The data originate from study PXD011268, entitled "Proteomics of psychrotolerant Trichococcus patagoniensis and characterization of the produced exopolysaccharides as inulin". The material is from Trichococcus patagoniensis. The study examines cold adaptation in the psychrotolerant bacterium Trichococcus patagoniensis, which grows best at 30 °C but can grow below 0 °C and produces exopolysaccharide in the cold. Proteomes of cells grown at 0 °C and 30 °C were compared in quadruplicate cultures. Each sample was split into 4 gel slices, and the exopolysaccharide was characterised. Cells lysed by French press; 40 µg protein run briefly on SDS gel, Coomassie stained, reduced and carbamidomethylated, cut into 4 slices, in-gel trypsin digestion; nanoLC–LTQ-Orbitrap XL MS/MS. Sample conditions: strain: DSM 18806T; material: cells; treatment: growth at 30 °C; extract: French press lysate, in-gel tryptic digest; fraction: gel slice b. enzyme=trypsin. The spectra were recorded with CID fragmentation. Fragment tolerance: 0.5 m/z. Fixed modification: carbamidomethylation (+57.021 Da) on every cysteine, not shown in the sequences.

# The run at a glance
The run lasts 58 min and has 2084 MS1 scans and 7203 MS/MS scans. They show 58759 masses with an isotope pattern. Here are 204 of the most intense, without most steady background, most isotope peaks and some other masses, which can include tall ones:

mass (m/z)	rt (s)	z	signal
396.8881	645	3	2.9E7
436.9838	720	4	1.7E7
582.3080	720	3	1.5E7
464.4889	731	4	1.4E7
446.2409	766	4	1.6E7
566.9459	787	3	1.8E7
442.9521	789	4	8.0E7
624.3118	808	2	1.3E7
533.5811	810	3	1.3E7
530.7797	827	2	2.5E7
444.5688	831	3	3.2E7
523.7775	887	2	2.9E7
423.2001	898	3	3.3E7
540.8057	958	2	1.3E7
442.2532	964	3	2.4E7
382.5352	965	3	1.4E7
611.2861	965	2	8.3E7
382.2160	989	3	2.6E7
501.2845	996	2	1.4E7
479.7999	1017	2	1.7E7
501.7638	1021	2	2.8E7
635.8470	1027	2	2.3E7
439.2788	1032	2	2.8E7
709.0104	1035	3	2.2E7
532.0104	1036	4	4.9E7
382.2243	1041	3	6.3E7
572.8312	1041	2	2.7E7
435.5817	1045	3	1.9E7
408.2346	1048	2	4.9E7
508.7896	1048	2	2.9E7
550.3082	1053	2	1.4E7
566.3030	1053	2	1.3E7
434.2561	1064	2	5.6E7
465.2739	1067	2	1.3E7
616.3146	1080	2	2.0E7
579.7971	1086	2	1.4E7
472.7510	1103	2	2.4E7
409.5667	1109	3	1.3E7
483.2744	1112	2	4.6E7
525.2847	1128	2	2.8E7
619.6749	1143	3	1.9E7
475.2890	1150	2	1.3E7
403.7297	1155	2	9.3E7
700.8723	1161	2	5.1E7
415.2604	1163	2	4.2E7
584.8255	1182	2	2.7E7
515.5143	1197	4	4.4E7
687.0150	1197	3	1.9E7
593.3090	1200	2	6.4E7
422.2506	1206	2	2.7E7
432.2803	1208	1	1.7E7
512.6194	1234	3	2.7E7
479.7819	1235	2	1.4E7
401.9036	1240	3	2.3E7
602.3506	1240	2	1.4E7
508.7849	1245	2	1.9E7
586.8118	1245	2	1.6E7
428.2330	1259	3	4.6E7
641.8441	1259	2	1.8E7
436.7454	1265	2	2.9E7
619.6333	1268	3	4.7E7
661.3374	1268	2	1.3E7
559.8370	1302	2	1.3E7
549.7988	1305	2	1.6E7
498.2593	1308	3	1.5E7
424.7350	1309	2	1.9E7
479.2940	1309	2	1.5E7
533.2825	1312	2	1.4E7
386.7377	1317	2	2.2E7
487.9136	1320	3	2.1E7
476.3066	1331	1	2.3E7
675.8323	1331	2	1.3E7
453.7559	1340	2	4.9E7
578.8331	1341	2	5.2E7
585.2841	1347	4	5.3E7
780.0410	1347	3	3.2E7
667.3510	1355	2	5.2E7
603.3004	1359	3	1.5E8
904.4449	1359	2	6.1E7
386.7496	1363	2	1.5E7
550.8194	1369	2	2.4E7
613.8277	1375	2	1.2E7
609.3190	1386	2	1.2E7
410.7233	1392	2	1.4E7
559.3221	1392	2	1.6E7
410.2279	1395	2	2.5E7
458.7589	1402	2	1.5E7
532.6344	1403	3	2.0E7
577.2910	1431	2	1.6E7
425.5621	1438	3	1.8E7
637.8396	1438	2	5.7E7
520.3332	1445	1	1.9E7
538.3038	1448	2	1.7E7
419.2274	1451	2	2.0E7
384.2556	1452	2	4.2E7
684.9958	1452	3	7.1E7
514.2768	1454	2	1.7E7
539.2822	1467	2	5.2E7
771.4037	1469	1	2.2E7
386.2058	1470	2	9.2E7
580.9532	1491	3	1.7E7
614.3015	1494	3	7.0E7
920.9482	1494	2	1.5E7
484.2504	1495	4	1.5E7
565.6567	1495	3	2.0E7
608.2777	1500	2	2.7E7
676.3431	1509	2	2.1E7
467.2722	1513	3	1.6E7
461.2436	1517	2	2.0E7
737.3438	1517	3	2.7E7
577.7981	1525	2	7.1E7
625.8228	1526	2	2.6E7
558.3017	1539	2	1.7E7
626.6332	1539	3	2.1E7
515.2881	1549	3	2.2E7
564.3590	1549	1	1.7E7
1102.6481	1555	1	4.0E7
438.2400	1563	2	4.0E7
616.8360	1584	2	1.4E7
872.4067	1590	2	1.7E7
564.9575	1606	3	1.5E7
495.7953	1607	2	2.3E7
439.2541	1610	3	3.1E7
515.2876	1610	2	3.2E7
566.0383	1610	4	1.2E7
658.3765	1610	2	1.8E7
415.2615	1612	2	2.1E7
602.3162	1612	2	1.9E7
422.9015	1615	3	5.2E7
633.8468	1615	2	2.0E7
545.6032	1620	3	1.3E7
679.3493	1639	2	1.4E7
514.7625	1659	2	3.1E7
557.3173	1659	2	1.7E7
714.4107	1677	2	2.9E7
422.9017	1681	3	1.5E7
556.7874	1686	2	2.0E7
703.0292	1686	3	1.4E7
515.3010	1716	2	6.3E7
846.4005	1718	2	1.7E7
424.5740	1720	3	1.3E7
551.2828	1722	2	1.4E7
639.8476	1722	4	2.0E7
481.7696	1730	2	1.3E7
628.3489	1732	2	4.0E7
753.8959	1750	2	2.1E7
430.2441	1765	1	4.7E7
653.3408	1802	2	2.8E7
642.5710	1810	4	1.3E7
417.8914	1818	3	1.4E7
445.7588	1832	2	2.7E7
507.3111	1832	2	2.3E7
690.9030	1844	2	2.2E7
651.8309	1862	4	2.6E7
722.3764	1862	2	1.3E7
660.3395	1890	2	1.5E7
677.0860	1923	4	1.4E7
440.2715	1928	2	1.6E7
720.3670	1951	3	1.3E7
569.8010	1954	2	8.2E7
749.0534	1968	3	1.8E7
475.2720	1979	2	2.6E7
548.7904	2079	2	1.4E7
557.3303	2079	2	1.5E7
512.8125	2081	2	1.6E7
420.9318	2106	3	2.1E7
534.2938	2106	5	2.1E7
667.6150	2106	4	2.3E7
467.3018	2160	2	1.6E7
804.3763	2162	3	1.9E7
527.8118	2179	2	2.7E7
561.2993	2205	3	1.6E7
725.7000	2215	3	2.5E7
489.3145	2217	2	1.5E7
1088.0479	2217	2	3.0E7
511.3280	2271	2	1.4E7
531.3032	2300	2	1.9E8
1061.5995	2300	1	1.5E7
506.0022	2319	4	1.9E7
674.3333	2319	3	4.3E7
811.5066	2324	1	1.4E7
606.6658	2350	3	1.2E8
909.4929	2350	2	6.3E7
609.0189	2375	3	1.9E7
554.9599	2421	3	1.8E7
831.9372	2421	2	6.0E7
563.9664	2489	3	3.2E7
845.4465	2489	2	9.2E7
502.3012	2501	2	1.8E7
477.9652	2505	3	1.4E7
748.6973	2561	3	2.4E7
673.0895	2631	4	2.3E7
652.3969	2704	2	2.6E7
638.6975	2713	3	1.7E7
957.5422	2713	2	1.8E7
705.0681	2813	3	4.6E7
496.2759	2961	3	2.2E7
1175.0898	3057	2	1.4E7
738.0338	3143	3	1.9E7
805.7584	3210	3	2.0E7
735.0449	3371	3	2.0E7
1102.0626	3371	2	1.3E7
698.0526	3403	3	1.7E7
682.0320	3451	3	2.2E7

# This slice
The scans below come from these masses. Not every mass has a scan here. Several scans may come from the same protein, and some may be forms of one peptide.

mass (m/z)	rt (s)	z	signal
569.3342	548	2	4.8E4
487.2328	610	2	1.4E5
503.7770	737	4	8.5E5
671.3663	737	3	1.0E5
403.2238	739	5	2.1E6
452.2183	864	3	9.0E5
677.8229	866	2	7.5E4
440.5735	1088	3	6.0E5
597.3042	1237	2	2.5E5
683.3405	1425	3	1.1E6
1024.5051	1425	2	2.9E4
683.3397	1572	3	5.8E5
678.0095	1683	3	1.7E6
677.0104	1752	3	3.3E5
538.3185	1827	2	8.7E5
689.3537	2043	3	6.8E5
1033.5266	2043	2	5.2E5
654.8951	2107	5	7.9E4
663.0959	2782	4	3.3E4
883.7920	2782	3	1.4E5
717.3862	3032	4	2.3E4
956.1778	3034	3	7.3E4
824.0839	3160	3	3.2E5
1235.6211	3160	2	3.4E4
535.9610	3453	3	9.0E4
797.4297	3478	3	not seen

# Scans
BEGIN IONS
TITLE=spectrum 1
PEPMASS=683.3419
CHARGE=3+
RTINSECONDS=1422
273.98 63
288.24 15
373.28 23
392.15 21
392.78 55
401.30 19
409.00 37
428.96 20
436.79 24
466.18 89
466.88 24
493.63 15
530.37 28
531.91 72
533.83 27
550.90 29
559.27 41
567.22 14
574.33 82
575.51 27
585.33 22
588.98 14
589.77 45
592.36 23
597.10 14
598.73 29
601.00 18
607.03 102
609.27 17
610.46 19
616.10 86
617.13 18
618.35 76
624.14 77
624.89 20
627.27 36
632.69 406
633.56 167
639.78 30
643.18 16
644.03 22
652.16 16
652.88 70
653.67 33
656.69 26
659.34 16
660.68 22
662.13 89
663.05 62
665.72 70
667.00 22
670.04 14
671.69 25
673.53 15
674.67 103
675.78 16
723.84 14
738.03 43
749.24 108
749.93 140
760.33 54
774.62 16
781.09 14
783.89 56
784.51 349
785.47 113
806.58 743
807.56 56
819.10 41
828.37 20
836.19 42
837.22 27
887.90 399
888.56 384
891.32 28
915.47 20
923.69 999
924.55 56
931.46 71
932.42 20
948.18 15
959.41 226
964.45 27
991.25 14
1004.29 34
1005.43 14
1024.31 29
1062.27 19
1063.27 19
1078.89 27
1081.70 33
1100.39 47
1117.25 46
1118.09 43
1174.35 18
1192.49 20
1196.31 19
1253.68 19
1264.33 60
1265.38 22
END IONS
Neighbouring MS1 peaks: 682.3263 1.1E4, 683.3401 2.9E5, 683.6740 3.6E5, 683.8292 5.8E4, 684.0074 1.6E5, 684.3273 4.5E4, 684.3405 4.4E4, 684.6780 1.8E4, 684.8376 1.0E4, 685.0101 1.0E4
Fragment matches: 373.28 y3, 574.33 y5, 784.51 y7, 931.46 y8, 466.18 y8^2+, 607.03 y11^2+, 749.24 y13^2+, 806.58 y14^2+, 887.90 y15^2+, 923.69 y16^2+, 616.10 y16^3+, 959.41 y17^2+, 559.27 b10^2+, 632.69 b11^2+, 738.03 b13^2+, 662.13 b6-H2O, 575.51 y5 isotope, 785.47 y7 isotope, 932.42 y8 isotope
Match: MAAYNERPAIM(ox)PISNPTR
Estimated probability: 99%

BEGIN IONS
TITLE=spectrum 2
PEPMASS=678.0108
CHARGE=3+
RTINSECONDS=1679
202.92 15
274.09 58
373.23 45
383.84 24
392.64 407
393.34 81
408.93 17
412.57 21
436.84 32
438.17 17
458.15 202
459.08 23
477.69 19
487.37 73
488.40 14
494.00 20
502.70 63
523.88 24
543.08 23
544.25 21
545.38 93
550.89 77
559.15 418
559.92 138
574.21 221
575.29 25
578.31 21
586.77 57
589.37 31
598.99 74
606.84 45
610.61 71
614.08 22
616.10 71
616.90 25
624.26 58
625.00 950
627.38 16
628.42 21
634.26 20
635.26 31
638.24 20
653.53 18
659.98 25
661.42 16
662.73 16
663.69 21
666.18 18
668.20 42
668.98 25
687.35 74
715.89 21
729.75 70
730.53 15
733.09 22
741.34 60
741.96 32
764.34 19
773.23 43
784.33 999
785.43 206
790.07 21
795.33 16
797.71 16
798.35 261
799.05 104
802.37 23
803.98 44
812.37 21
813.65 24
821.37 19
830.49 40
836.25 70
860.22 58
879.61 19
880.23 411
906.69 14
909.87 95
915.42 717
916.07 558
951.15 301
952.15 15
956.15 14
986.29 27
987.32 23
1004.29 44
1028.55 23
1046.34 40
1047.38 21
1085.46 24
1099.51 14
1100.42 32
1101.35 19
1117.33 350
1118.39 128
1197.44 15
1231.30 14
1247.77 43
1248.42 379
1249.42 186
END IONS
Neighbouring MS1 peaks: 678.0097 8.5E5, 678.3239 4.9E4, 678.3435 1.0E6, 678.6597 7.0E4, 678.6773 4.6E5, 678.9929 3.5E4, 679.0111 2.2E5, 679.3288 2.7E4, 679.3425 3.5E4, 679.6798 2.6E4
Compared with scan 1, the neutral mass is about 15.99 Da lighter. The peaks in common include scan 1's b10^2+, y3, y5 and y7. Shifted by that mass, divided by the ion's charge: that scan's b11^2+ to 625.00, b13^2+ to 729.75, y8 to 915.42, y11^2+ to 598.99, y13^2+ to 741.34.
Fragment matches: 373.23 y3, 574.21 y5, 687.35 y6, 784.33 y7, 392.64 y7^2+, 915.42 y8, 1028.55 y9, 598.99 y11^2+, 741.34 y13^2+, 798.35 y14^2+, 880.23 y15^2+, 951.15 y17^2+, 274.09 b3, 836.25 b7, 1004.29 b9, 502.70 b9^2+, 1117.33 b10, 559.15 b10^2+, 1248.42 b11, 625.00 b11^2+, 729.75 b13^2+, 830.49 b15^2+, 458.15 y8^2+ or b8-H2O^2+, 575.29 y5 isotope, 785.43 y7 isotope, 1118.39 b10 isotope, 1249.42 b11 isotope
Match: MAAYNERPAIMPISNPTR
Estimated probability: 99%

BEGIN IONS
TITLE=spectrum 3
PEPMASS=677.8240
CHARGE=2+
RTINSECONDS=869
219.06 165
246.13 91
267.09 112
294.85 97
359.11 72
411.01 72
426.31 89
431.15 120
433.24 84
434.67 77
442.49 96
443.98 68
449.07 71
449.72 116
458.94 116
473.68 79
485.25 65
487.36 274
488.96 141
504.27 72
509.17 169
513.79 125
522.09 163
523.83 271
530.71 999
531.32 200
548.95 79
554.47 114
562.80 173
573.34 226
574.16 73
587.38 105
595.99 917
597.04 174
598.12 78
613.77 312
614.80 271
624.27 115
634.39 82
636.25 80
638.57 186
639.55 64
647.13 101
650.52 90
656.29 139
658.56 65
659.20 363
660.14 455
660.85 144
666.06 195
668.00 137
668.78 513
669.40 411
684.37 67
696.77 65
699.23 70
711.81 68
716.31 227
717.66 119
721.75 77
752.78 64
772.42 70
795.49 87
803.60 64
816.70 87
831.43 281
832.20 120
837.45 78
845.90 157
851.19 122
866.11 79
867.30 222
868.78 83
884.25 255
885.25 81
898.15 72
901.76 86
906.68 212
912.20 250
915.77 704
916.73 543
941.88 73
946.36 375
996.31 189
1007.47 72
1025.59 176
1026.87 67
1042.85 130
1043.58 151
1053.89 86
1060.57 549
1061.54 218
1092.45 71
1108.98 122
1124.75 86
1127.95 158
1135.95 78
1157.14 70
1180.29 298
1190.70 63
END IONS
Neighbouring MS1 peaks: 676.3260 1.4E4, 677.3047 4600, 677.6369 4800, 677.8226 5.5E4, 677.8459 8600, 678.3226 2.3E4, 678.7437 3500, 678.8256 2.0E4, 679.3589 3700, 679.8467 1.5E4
Fragment matches: 246.13 y2, 359.11 y3, 487.36 y4, 716.31 y6, 831.43 y7, 946.36 y8, 473.68 y8^2+, 1060.57 y9, 530.71 y9^2+, 595.99 y10^2+, 294.85 b2, 996.31 b8, 1180.29 b10, 699.23 y6-NH3, 851.19 b7-NH3, 1092.45 b9-NH3, 267.09 a2, 668.78 p-H2O^2+, 1061.54 y9 isotope
Match: YMNDDTQKLAR
Estimated probability: 99%

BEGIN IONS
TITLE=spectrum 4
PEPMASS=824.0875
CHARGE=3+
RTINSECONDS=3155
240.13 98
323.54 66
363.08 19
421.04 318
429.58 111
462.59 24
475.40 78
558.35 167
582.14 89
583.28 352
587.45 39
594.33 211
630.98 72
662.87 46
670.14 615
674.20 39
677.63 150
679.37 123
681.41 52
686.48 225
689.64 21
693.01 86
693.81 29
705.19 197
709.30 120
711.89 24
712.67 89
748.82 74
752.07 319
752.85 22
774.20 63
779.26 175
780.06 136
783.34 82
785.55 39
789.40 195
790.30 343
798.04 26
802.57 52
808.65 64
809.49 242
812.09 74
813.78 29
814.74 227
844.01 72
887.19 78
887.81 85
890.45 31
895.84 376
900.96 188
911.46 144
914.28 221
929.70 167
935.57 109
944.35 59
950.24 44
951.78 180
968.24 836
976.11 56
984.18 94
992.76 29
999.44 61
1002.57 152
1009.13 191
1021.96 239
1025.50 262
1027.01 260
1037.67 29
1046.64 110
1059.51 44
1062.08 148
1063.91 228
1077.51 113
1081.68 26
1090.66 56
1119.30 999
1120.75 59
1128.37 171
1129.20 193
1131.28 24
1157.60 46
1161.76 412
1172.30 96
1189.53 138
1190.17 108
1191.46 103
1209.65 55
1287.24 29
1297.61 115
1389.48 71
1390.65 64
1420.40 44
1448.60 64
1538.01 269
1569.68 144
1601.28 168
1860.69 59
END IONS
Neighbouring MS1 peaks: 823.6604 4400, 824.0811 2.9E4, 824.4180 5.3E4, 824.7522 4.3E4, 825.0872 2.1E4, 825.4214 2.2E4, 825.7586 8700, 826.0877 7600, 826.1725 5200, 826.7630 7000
Fragment matches: 583.28 y5, 670.14 y6, 783.34 y7, 911.46 y8, 968.24 y9, 1209.65 y11, 779.26 y14^2+, 1063.91 y19^2+, 1128.37 y20^2+, 914.28 b8, 1389.48 b12, 752.07 b13^2+, 900.96 b16^2+, 944.35 b17^2+, 1037.67 b19^2+, 1119.30 b20^2+, 950.24 y9-H2O, 1191.46 y11-H2O, 686.48 b12-H2O^2+, 935.57 y17^2+ or b17-H2O^2+, 1390.65 b12 isotope
Match: TLEEQEAIIYAQLGQLSDAYSK
Estimated probability: 98%

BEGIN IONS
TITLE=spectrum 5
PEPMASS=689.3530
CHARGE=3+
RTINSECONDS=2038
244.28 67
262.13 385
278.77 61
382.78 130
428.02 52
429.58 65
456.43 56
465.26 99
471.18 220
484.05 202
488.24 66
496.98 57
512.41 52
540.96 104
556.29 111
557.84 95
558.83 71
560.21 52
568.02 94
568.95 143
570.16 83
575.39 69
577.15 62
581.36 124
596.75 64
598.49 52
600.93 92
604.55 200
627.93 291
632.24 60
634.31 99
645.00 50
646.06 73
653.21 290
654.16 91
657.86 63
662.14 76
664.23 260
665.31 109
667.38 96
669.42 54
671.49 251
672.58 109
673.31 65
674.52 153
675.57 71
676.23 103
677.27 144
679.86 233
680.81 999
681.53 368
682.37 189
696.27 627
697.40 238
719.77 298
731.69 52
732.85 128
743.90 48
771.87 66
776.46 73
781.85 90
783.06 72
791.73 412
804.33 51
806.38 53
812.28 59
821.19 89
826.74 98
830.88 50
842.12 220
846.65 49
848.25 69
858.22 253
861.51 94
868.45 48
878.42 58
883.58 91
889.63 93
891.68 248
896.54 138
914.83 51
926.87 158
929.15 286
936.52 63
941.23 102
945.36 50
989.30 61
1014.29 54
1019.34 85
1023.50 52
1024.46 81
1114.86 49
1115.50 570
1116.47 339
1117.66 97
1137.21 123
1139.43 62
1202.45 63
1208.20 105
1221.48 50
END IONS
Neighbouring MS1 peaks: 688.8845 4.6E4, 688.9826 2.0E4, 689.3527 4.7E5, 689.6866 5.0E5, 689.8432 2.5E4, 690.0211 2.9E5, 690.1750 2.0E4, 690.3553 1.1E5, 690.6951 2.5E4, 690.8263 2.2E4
Fragment matches: 858.22 y7, 929.15 y8, 465.26 y8^2+, 1139.43 y10, 671.49 y12^2+, 719.77 y13^2+, 791.73 y15^2+, 842.12 y16^2+, 891.68 y17^2+, 941.23 y18^2+, 484.05 b5, 540.96 b6, 1137.21 b12, 568.95 b12^2+, 604.55 b13^2+, 771.87 b16^2+, 821.19 b17^2+, 627.93 y11^2+ or b7, 677.27 b14-H2O^2+ or y6-H2O
Match: ALVVTGSPSDPIAYNGVDYK
Estimated probability: 99%

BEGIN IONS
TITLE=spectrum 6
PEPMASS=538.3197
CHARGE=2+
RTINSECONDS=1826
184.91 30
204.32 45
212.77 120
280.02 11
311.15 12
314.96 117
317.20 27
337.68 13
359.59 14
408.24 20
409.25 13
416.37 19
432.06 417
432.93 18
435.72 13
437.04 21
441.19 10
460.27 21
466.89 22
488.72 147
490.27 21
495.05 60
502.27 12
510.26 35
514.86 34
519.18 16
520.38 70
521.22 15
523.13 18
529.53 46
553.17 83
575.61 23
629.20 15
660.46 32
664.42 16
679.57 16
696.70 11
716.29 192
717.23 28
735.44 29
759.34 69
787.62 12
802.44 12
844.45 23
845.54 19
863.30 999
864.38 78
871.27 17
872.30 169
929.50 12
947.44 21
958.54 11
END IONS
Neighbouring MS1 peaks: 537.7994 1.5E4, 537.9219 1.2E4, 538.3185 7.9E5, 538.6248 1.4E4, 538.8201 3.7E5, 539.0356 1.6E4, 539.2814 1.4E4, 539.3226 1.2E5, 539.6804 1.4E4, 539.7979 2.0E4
Fragment matches: 317.20 y3, 553.17 y5, 716.29 y6, 863.30 y7, 432.06 y7^2+, 488.72 y8^2+, 212.77 b2, 660.46 b5, 759.34 b6, 872.30 b7, 184.91 a2, 844.45 a7, 717.23 y6 isotope, 864.38 y7 isotope
Match: VLFYHVIGK
Estimated probability: 99%

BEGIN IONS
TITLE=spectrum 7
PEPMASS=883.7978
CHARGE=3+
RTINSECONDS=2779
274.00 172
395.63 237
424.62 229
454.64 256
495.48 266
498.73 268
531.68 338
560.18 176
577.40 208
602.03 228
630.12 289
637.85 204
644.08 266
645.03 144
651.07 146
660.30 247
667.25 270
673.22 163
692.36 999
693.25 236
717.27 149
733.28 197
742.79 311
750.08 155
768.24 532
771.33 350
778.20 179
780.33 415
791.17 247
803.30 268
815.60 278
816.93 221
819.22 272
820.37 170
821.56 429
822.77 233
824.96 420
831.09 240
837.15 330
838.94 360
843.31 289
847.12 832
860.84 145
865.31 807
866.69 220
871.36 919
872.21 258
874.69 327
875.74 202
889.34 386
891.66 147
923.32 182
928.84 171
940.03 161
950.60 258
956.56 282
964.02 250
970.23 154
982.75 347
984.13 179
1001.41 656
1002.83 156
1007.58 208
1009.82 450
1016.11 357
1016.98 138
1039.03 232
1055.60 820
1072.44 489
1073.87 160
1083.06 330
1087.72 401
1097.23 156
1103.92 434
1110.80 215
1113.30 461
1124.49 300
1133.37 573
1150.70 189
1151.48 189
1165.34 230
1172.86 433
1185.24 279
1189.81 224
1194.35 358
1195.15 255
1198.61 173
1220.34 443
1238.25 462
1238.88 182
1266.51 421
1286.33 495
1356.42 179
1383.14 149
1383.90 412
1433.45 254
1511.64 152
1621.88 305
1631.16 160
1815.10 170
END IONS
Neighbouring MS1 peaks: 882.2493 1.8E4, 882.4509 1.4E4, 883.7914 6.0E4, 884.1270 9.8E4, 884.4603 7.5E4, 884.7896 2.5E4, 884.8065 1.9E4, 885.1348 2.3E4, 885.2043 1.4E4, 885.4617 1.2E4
Fragment matches: 1001.41 y8, 1072.44 y9, 1286.33 y11, 644.08 y11^2+, 692.36 y12^2+, 742.79 y13^2+, 395.63 b7^2+, 889.34 b8, 1266.51 b11, 733.28 b13^2+, 982.75 b18^2+, 1113.30 b20^2+, 1194.35 b21^2+, 1238.25 b22^2+
Match: HVTELLPVIYTPTIADTVM(ox)NYSR
Estimated probability: 99%

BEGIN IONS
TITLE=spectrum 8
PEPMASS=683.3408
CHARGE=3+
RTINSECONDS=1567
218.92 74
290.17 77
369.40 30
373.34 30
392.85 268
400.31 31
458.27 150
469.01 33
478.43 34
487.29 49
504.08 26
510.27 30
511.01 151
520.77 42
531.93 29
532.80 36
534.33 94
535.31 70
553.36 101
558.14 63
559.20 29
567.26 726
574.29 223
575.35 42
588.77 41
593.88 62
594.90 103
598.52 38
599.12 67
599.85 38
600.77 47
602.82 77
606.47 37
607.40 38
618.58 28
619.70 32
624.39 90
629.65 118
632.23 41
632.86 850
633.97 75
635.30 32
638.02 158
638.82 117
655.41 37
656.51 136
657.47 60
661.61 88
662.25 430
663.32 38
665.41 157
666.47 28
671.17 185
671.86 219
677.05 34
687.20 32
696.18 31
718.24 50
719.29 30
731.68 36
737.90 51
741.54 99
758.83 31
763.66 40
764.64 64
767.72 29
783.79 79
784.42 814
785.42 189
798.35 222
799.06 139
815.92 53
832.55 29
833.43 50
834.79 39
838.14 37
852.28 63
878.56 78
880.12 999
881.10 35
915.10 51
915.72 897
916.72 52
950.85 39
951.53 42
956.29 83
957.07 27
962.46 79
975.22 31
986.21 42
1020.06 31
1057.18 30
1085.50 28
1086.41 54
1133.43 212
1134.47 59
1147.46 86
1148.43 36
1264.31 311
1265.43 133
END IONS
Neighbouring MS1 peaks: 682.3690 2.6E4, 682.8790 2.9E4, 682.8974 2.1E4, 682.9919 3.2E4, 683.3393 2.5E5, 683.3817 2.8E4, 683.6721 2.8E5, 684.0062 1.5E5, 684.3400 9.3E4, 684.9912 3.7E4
Same precursor as scan 1, but 2 min later. A modification may sit on another residue here, which would move the fragments between the two sites. Shared peaks include scan 1's b11^2+, b13^2+, y3, y5 and y7.
Fragment matches: 373.34 y3, 487.29 y4, 574.29 y5, 784.42 y7, 392.85 y7^2+, 458.27 y8^2+, 741.54 y13^2+, 798.35 y14^2+, 880.12 y15^2+, 915.72 y16^2+, 218.92 b2, 290.17 b3, 696.18 b6, 852.28 b7, 511.01 b9^2+, 1133.43 b10, 1264.31 b11, 632.86 b11^2+, 737.90 b13^2+, 567.26 b5 or b10^2+, 575.35 y5 isotope, 785.42 y7 isotope, 1134.47 b10 isotope, 1265.43 b11 isotope
Match: M(ox)AAYNERPAIMPISNPTR
Estimated probability: 99%

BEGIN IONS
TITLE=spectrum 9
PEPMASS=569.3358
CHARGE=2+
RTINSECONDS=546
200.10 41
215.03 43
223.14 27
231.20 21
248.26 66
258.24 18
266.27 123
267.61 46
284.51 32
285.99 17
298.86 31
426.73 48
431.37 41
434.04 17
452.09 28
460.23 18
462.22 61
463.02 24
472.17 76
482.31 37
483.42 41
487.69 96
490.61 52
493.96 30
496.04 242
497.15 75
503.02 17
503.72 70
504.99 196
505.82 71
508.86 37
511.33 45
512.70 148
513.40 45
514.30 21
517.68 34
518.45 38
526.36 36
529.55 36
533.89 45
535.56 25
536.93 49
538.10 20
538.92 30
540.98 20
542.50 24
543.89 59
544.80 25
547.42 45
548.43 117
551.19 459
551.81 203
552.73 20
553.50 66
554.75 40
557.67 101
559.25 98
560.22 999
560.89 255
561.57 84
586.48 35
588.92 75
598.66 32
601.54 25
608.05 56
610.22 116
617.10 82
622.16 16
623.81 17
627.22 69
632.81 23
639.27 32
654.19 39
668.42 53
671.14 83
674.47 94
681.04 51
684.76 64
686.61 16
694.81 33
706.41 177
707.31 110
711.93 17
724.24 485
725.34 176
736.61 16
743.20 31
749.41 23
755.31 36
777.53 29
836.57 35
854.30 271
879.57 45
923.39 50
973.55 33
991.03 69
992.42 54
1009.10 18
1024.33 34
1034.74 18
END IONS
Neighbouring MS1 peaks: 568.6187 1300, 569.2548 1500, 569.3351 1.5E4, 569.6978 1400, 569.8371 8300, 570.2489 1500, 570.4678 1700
Fragment matches: 627.22 y5, 724.24 y6, 923.39 y8, 512.70 y9^2+, 215.03 b2, 511.33 b5, 854.30 b8, 610.22 y5-NH3, 706.41 y6-H2O, 496.04 y4-H2O or b9^2+, 560.22 p-H2O^2+
Match: ITAKPITEHK
Estimated probability: 99%

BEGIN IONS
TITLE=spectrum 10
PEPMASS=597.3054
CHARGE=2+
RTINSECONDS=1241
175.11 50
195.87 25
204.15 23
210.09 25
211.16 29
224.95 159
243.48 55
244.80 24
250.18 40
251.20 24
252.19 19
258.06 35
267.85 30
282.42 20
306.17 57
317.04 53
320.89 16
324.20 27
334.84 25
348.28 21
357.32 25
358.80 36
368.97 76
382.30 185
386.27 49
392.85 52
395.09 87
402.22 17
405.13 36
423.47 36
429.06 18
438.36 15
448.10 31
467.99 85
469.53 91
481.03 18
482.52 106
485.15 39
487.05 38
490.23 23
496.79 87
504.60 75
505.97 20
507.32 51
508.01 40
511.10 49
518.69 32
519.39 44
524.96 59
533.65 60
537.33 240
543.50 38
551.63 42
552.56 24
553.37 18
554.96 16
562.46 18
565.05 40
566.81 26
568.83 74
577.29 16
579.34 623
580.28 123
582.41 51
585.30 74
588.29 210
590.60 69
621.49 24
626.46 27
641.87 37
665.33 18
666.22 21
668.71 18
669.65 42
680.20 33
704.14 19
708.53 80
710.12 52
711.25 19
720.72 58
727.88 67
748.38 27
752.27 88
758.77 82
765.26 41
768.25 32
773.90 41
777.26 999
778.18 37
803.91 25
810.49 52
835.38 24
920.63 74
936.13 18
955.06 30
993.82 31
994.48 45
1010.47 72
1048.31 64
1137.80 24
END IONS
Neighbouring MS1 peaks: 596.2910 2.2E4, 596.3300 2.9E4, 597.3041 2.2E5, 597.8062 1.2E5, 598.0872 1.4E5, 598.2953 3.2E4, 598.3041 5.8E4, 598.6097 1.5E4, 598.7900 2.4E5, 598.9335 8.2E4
Fragment matches: nothing assigned
Match: unknown

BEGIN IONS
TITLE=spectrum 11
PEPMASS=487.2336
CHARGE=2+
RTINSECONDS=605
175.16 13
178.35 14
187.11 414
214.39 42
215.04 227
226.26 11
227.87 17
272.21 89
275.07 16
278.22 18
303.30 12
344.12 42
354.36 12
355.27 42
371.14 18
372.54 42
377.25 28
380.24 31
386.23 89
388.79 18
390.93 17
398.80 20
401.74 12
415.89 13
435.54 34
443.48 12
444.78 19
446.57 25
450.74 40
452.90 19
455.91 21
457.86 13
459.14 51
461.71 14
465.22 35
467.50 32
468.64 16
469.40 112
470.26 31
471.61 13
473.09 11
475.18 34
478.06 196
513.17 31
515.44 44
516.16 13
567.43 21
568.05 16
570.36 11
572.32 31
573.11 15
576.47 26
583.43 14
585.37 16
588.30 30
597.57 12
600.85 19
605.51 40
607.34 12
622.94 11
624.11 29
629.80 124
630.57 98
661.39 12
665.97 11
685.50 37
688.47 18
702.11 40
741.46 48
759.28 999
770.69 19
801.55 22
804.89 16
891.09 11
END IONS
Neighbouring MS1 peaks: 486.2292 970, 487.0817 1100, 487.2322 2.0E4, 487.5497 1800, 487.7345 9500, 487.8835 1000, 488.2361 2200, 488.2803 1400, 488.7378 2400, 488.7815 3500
Fragment matches: 272.21 y2, 386.23 y3, 759.28 y6, 380.24 y6^2+, 215.04 b2, 344.12 b3, 459.14 b4, 588.30 b5, 702.11 b6, 187.11 a2, 478.06 p-H2O^2+
Match: TIEDENPR
Estimated probability: 99%

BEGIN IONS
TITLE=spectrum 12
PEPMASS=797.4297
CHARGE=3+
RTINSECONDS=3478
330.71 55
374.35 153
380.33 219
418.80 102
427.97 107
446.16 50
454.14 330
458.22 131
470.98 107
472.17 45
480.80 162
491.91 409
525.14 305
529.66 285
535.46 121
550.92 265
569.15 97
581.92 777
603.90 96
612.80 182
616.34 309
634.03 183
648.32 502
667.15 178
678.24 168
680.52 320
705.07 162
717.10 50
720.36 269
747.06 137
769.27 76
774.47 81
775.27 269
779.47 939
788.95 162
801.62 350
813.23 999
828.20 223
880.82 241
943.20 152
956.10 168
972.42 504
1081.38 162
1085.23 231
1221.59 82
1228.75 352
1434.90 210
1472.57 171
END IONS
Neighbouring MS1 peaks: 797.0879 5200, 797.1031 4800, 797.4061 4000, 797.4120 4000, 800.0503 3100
Fragment matches: nothing assigned
Match: none found

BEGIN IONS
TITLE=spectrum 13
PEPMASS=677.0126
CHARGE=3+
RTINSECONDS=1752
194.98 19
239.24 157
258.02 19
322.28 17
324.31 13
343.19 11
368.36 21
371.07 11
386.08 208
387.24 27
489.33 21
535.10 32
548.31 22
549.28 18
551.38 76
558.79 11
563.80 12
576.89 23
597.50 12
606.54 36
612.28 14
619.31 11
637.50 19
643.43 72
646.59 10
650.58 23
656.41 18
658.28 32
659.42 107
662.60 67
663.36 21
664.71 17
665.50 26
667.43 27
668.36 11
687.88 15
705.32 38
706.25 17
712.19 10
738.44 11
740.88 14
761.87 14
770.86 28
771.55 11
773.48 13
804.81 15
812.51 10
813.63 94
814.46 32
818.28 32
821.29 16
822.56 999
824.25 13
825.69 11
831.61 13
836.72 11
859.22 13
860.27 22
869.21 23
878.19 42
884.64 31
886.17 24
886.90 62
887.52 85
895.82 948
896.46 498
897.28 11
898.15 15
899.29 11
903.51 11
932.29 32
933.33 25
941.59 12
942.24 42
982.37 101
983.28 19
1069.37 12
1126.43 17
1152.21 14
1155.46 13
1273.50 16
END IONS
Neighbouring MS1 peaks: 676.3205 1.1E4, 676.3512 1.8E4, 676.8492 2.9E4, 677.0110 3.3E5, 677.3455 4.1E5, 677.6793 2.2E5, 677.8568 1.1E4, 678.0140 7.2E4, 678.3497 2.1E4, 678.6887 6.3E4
Fragment matches: 489.33 y4, 705.32 y6, 818.28 y7, 932.29 y8, 535.10 y9^2+, 822.56 y15^2+, 895.82 y16^2+, 643.43 y17^3+, 239.24 b2, 386.08 b3, 606.54 b11^2+, 662.60 b12^2+, 770.86 b14^2+, 886.90 y16-H2O^2+, 813.63 y15-H2O^2+ or y15-NH3^2+, 387.24 b3 isotope, 706.25 y6 isotope, 933.33 y8 isotope
Match: THFPTATFGHNISETLQK
Estimated probability: 99%

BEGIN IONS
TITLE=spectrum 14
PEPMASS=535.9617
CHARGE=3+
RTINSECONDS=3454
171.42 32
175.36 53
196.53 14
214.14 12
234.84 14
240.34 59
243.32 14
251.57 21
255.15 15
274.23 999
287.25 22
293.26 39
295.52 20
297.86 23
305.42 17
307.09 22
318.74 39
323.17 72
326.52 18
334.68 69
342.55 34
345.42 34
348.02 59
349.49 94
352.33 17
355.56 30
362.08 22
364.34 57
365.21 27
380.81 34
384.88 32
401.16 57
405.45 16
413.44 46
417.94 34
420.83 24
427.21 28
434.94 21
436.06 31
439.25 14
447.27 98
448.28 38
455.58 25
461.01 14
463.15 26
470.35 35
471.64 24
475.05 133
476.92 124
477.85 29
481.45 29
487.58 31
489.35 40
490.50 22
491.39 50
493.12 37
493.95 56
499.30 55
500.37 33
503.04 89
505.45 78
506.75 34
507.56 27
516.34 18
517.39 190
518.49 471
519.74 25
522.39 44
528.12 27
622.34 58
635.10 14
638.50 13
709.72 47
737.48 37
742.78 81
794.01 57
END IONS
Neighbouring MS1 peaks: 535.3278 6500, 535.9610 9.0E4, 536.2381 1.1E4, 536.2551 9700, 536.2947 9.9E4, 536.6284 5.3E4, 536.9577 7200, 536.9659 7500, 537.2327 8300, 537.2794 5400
Fragment matches: nothing assigned
Match: no confident match

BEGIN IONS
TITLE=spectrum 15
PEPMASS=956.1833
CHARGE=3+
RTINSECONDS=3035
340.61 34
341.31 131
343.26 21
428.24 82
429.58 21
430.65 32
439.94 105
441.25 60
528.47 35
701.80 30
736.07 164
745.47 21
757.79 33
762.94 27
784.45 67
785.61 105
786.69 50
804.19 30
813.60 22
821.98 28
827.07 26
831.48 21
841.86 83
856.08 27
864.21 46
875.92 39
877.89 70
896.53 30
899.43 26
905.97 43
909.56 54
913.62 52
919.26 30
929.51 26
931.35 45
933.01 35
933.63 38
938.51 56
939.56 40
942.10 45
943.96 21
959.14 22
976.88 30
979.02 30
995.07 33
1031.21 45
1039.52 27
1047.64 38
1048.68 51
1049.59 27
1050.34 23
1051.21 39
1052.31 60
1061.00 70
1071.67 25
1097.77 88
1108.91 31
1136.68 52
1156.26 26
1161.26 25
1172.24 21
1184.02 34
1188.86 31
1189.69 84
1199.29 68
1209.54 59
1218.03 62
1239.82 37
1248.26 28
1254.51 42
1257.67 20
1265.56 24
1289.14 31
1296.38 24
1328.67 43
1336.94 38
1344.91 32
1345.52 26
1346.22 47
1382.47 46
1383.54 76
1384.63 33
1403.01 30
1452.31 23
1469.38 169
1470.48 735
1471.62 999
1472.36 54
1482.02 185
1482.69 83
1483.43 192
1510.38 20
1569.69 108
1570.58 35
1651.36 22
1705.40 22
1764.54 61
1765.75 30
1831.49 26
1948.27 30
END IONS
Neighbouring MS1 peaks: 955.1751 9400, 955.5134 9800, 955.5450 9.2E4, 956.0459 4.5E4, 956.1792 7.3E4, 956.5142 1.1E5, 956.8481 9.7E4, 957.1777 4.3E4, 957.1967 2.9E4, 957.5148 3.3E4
Fragment matches: 1048.68 y9, 995.07 y18^2+, 341.31 b3, 439.94 b8^2+, 1257.67 y11-NH3, 745.47 b7-H2O, 1049.59 y9 isotope
Match: QVLPIVIDAGTNNEQLLEDPLYLGNK
Estimated probability: 90%

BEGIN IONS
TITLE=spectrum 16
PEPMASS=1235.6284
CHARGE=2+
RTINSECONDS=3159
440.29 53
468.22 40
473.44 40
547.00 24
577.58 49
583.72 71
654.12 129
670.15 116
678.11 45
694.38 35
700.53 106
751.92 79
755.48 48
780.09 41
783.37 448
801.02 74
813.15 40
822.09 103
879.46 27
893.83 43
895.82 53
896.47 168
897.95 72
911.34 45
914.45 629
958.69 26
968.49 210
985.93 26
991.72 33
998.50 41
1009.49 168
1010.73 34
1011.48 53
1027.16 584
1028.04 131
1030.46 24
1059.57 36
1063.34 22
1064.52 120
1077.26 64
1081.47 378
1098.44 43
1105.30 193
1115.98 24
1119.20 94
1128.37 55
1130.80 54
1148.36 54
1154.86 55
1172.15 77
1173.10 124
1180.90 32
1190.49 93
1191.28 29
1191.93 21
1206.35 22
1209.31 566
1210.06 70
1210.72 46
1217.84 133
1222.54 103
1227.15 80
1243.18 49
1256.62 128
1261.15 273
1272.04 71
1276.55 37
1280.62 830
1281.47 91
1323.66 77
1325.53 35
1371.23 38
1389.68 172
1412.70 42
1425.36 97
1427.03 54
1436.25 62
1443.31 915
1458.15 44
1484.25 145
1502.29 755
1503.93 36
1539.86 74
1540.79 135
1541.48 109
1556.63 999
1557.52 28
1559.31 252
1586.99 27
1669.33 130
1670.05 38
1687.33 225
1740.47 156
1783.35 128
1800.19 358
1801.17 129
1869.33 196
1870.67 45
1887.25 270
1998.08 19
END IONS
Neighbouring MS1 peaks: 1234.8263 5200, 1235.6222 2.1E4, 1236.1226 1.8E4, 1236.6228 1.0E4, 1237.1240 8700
The same neutral mass as scan 4, in a different charge state and at about the same time. The peaks in common include scan 4's b8, b12, y6, y7, y8, y9, y11 and y20^2+.
Fragment matches: 468.22 y4, 670.15 y6, 783.37 y7, 911.34 y8, 968.49 y9, 1081.47 y10, 1209.31 y11, 1280.62 y12, 1443.31 y13, 1556.63 y14, 1740.47 y16, 1128.37 y20^2+, 801.02 b7, 914.45 b8, 1027.16 b9, 1190.49 b10, 1389.68 b12, 1502.29 b13, 1063.34 y10-H2O, 1425.36 y13-H2O, 1009.49 b9-H2O, 1541.48 b14-H2O, 1870.67 b17-NH3, 1028.04 b9 isotope, 1281.47 y12 isotope, 1557.52 y14 isotope
Match: TLEEQEAIIYAQLGQLSDAYSK
Estimated probability: 99%

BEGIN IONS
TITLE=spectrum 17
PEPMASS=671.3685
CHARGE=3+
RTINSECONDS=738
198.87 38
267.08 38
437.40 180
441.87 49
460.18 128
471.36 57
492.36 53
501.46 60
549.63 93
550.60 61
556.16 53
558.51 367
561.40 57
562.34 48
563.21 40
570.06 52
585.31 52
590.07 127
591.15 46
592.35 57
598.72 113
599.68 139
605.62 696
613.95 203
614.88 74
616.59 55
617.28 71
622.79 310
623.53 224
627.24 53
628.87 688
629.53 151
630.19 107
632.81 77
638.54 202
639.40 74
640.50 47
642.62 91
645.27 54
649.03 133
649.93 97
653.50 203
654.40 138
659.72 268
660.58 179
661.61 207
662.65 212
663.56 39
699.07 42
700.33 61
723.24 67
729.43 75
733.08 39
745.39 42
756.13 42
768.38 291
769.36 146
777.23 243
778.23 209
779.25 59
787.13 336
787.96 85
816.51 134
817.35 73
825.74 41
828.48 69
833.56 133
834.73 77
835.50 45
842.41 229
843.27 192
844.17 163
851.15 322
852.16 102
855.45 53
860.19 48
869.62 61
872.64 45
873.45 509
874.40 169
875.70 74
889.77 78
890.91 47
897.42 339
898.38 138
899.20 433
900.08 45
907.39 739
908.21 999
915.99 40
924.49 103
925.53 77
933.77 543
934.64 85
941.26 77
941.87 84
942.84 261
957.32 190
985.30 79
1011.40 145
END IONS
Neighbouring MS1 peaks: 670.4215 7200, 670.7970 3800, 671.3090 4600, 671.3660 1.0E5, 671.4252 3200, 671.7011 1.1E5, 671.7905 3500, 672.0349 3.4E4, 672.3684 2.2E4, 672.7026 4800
Fragment matches: 460.18 y4, 729.43 y6, 816.51 y7, 873.45 y8, 437.40 y8^2+, 501.46 y9^2+, 558.51 y10^2+, 787.13 y14^2+, 851.15 y15^2+, 907.39 y16^2+, 605.62 y16^3+, 957.32 y17^2+, 638.54 y17^3+, 653.50 b6, 768.38 b7, 897.42 b8, 1011.40 b9, 598.72 b11^2+, 642.62 b12^2+, 777.23 b14^2+, 933.77 b17^2+, 855.45 y8-H2O, 924.49 b17-H2O^2+, 622.79 y11^2+ or b17^3+, 769.36 b7 isotope, 817.35 y7 isotope, 874.40 y8 isotope, 898.38 b8 isotope
Match: VVLQGRDENKGSLRPSEK
Estimated probability: 99%

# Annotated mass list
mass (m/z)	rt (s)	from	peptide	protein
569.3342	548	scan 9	ITAKPITEHK	Malate dehydrogenase (Oxaloacetate-decarboxylating) (A0A2T5I980)
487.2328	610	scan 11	TIEDENPR	Phosphoserine phosphatase (A0A2T5IHH9)
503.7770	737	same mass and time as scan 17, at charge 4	VVLQGRDENKGSLRPSEK	Phosphoserine phosphatase (A0A2T5IHH9)
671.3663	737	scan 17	VVLQGRDENKGSLRPSEK	Phosphoserine phosphatase (A0A2T5IHH9)
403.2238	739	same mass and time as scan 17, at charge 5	VVLQGRDENKGSLRPSEK	Phosphoserine phosphatase (A0A2T5IHH9)
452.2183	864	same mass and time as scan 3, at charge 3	YMNDDTQKLAR	Phosphoserine phosphatase (A0A2T5IHH9)
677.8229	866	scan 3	YMNDDTQKLAR	Phosphoserine phosphatase (A0A2T5IHH9)
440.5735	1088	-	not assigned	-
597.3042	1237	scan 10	not assigned	-
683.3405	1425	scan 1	MAAYNERPAIM(ox)PISNPTR	Malate dehydrogenase (Oxaloacetate-decarboxylating) (A0A2T5I980)
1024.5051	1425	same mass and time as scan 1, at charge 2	MAAYNERPAIM(ox)PISNPTR	Malate dehydrogenase (Oxaloacetate-decarboxylating) (A0A2T5I980)
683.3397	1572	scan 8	M(ox)AAYNERPAIMPISNPTR	Malate dehydrogenase (Oxaloacetate-decarboxylating) (A0A2T5I980)
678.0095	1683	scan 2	MAAYNERPAIMPISNPTR	Malate dehydrogenase (Oxaloacetate-decarboxylating) (A0A2T5I980)
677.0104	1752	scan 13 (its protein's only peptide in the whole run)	THFPTATFGHNISETLQK	Xaa-Pro aminopeptidase (A0A2T5IKK4) (rests on one peptide)
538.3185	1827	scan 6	VLFYHVIGK	Malate dehydrogenase (Oxaloacetate-decarboxylating) (A0A2T5I980)
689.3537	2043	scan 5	ALVVTGSPSDPIAYNGVDYK	Malate dehydrogenase (Oxaloacetate-decarboxylating) (A0A2T5I980)
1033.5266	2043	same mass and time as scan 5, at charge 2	ALVVTGSPSDPIAYNGVDYK	Malate dehydrogenase (Oxaloacetate-decarboxylating) (A0A2T5I980)
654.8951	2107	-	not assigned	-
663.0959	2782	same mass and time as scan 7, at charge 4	HVTELLPVIYTPTIADTVM(ox)NYSR	Malate dehydrogenase (Oxaloacetate-decarboxylating) (A0A2T5I980)
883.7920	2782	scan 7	HVTELLPVIYTPTIADTVM(ox)NYSR	Malate dehydrogenase (Oxaloacetate-decarboxylating) (A0A2T5I980)
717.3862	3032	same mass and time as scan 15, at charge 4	QVLPIVIDAGTNNEQLLEDPLYLGNK	Malate dehydrogenase (Oxaloacetate-decarboxylating) (A0A2T5I980)
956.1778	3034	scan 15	QVLPIVIDAGTNNEQLLEDPLYLGNK	Malate dehydrogenase (Oxaloacetate-decarboxylating) (A0A2T5I980)
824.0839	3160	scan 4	TLEEQEAIIYAQLGQLSDAYSK	Malate dehydrogenase (Oxaloacetate-decarboxylating) (A0A2T5I980)
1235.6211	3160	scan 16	TLEEQEAIIYAQLGQLSDAYSK	Malate dehydrogenase (Oxaloacetate-decarboxylating) (A0A2T5I980)
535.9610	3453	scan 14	not assigned	-
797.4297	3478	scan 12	not assigned	-

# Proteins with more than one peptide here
- Scans 1, 2, 4, 5, 6, 7, 8, 9, 15 and 16: 7 peptides of Malate dehydrogenase (Oxaloacetate-decarboxylating) (C8U37_1296, A0A2T5I980). These scans cover residues 41-62, 75-106, 182-207, 281-290, 392-409 and 426-445 of its 543 residues.
- Scans 3, 11 and 17: 3 peptides of Phosphoserine phosphatase (C8U37_11423, A0A2T5IHH9). These scans cover residues 350-360 and 365-390 of its 405 residues.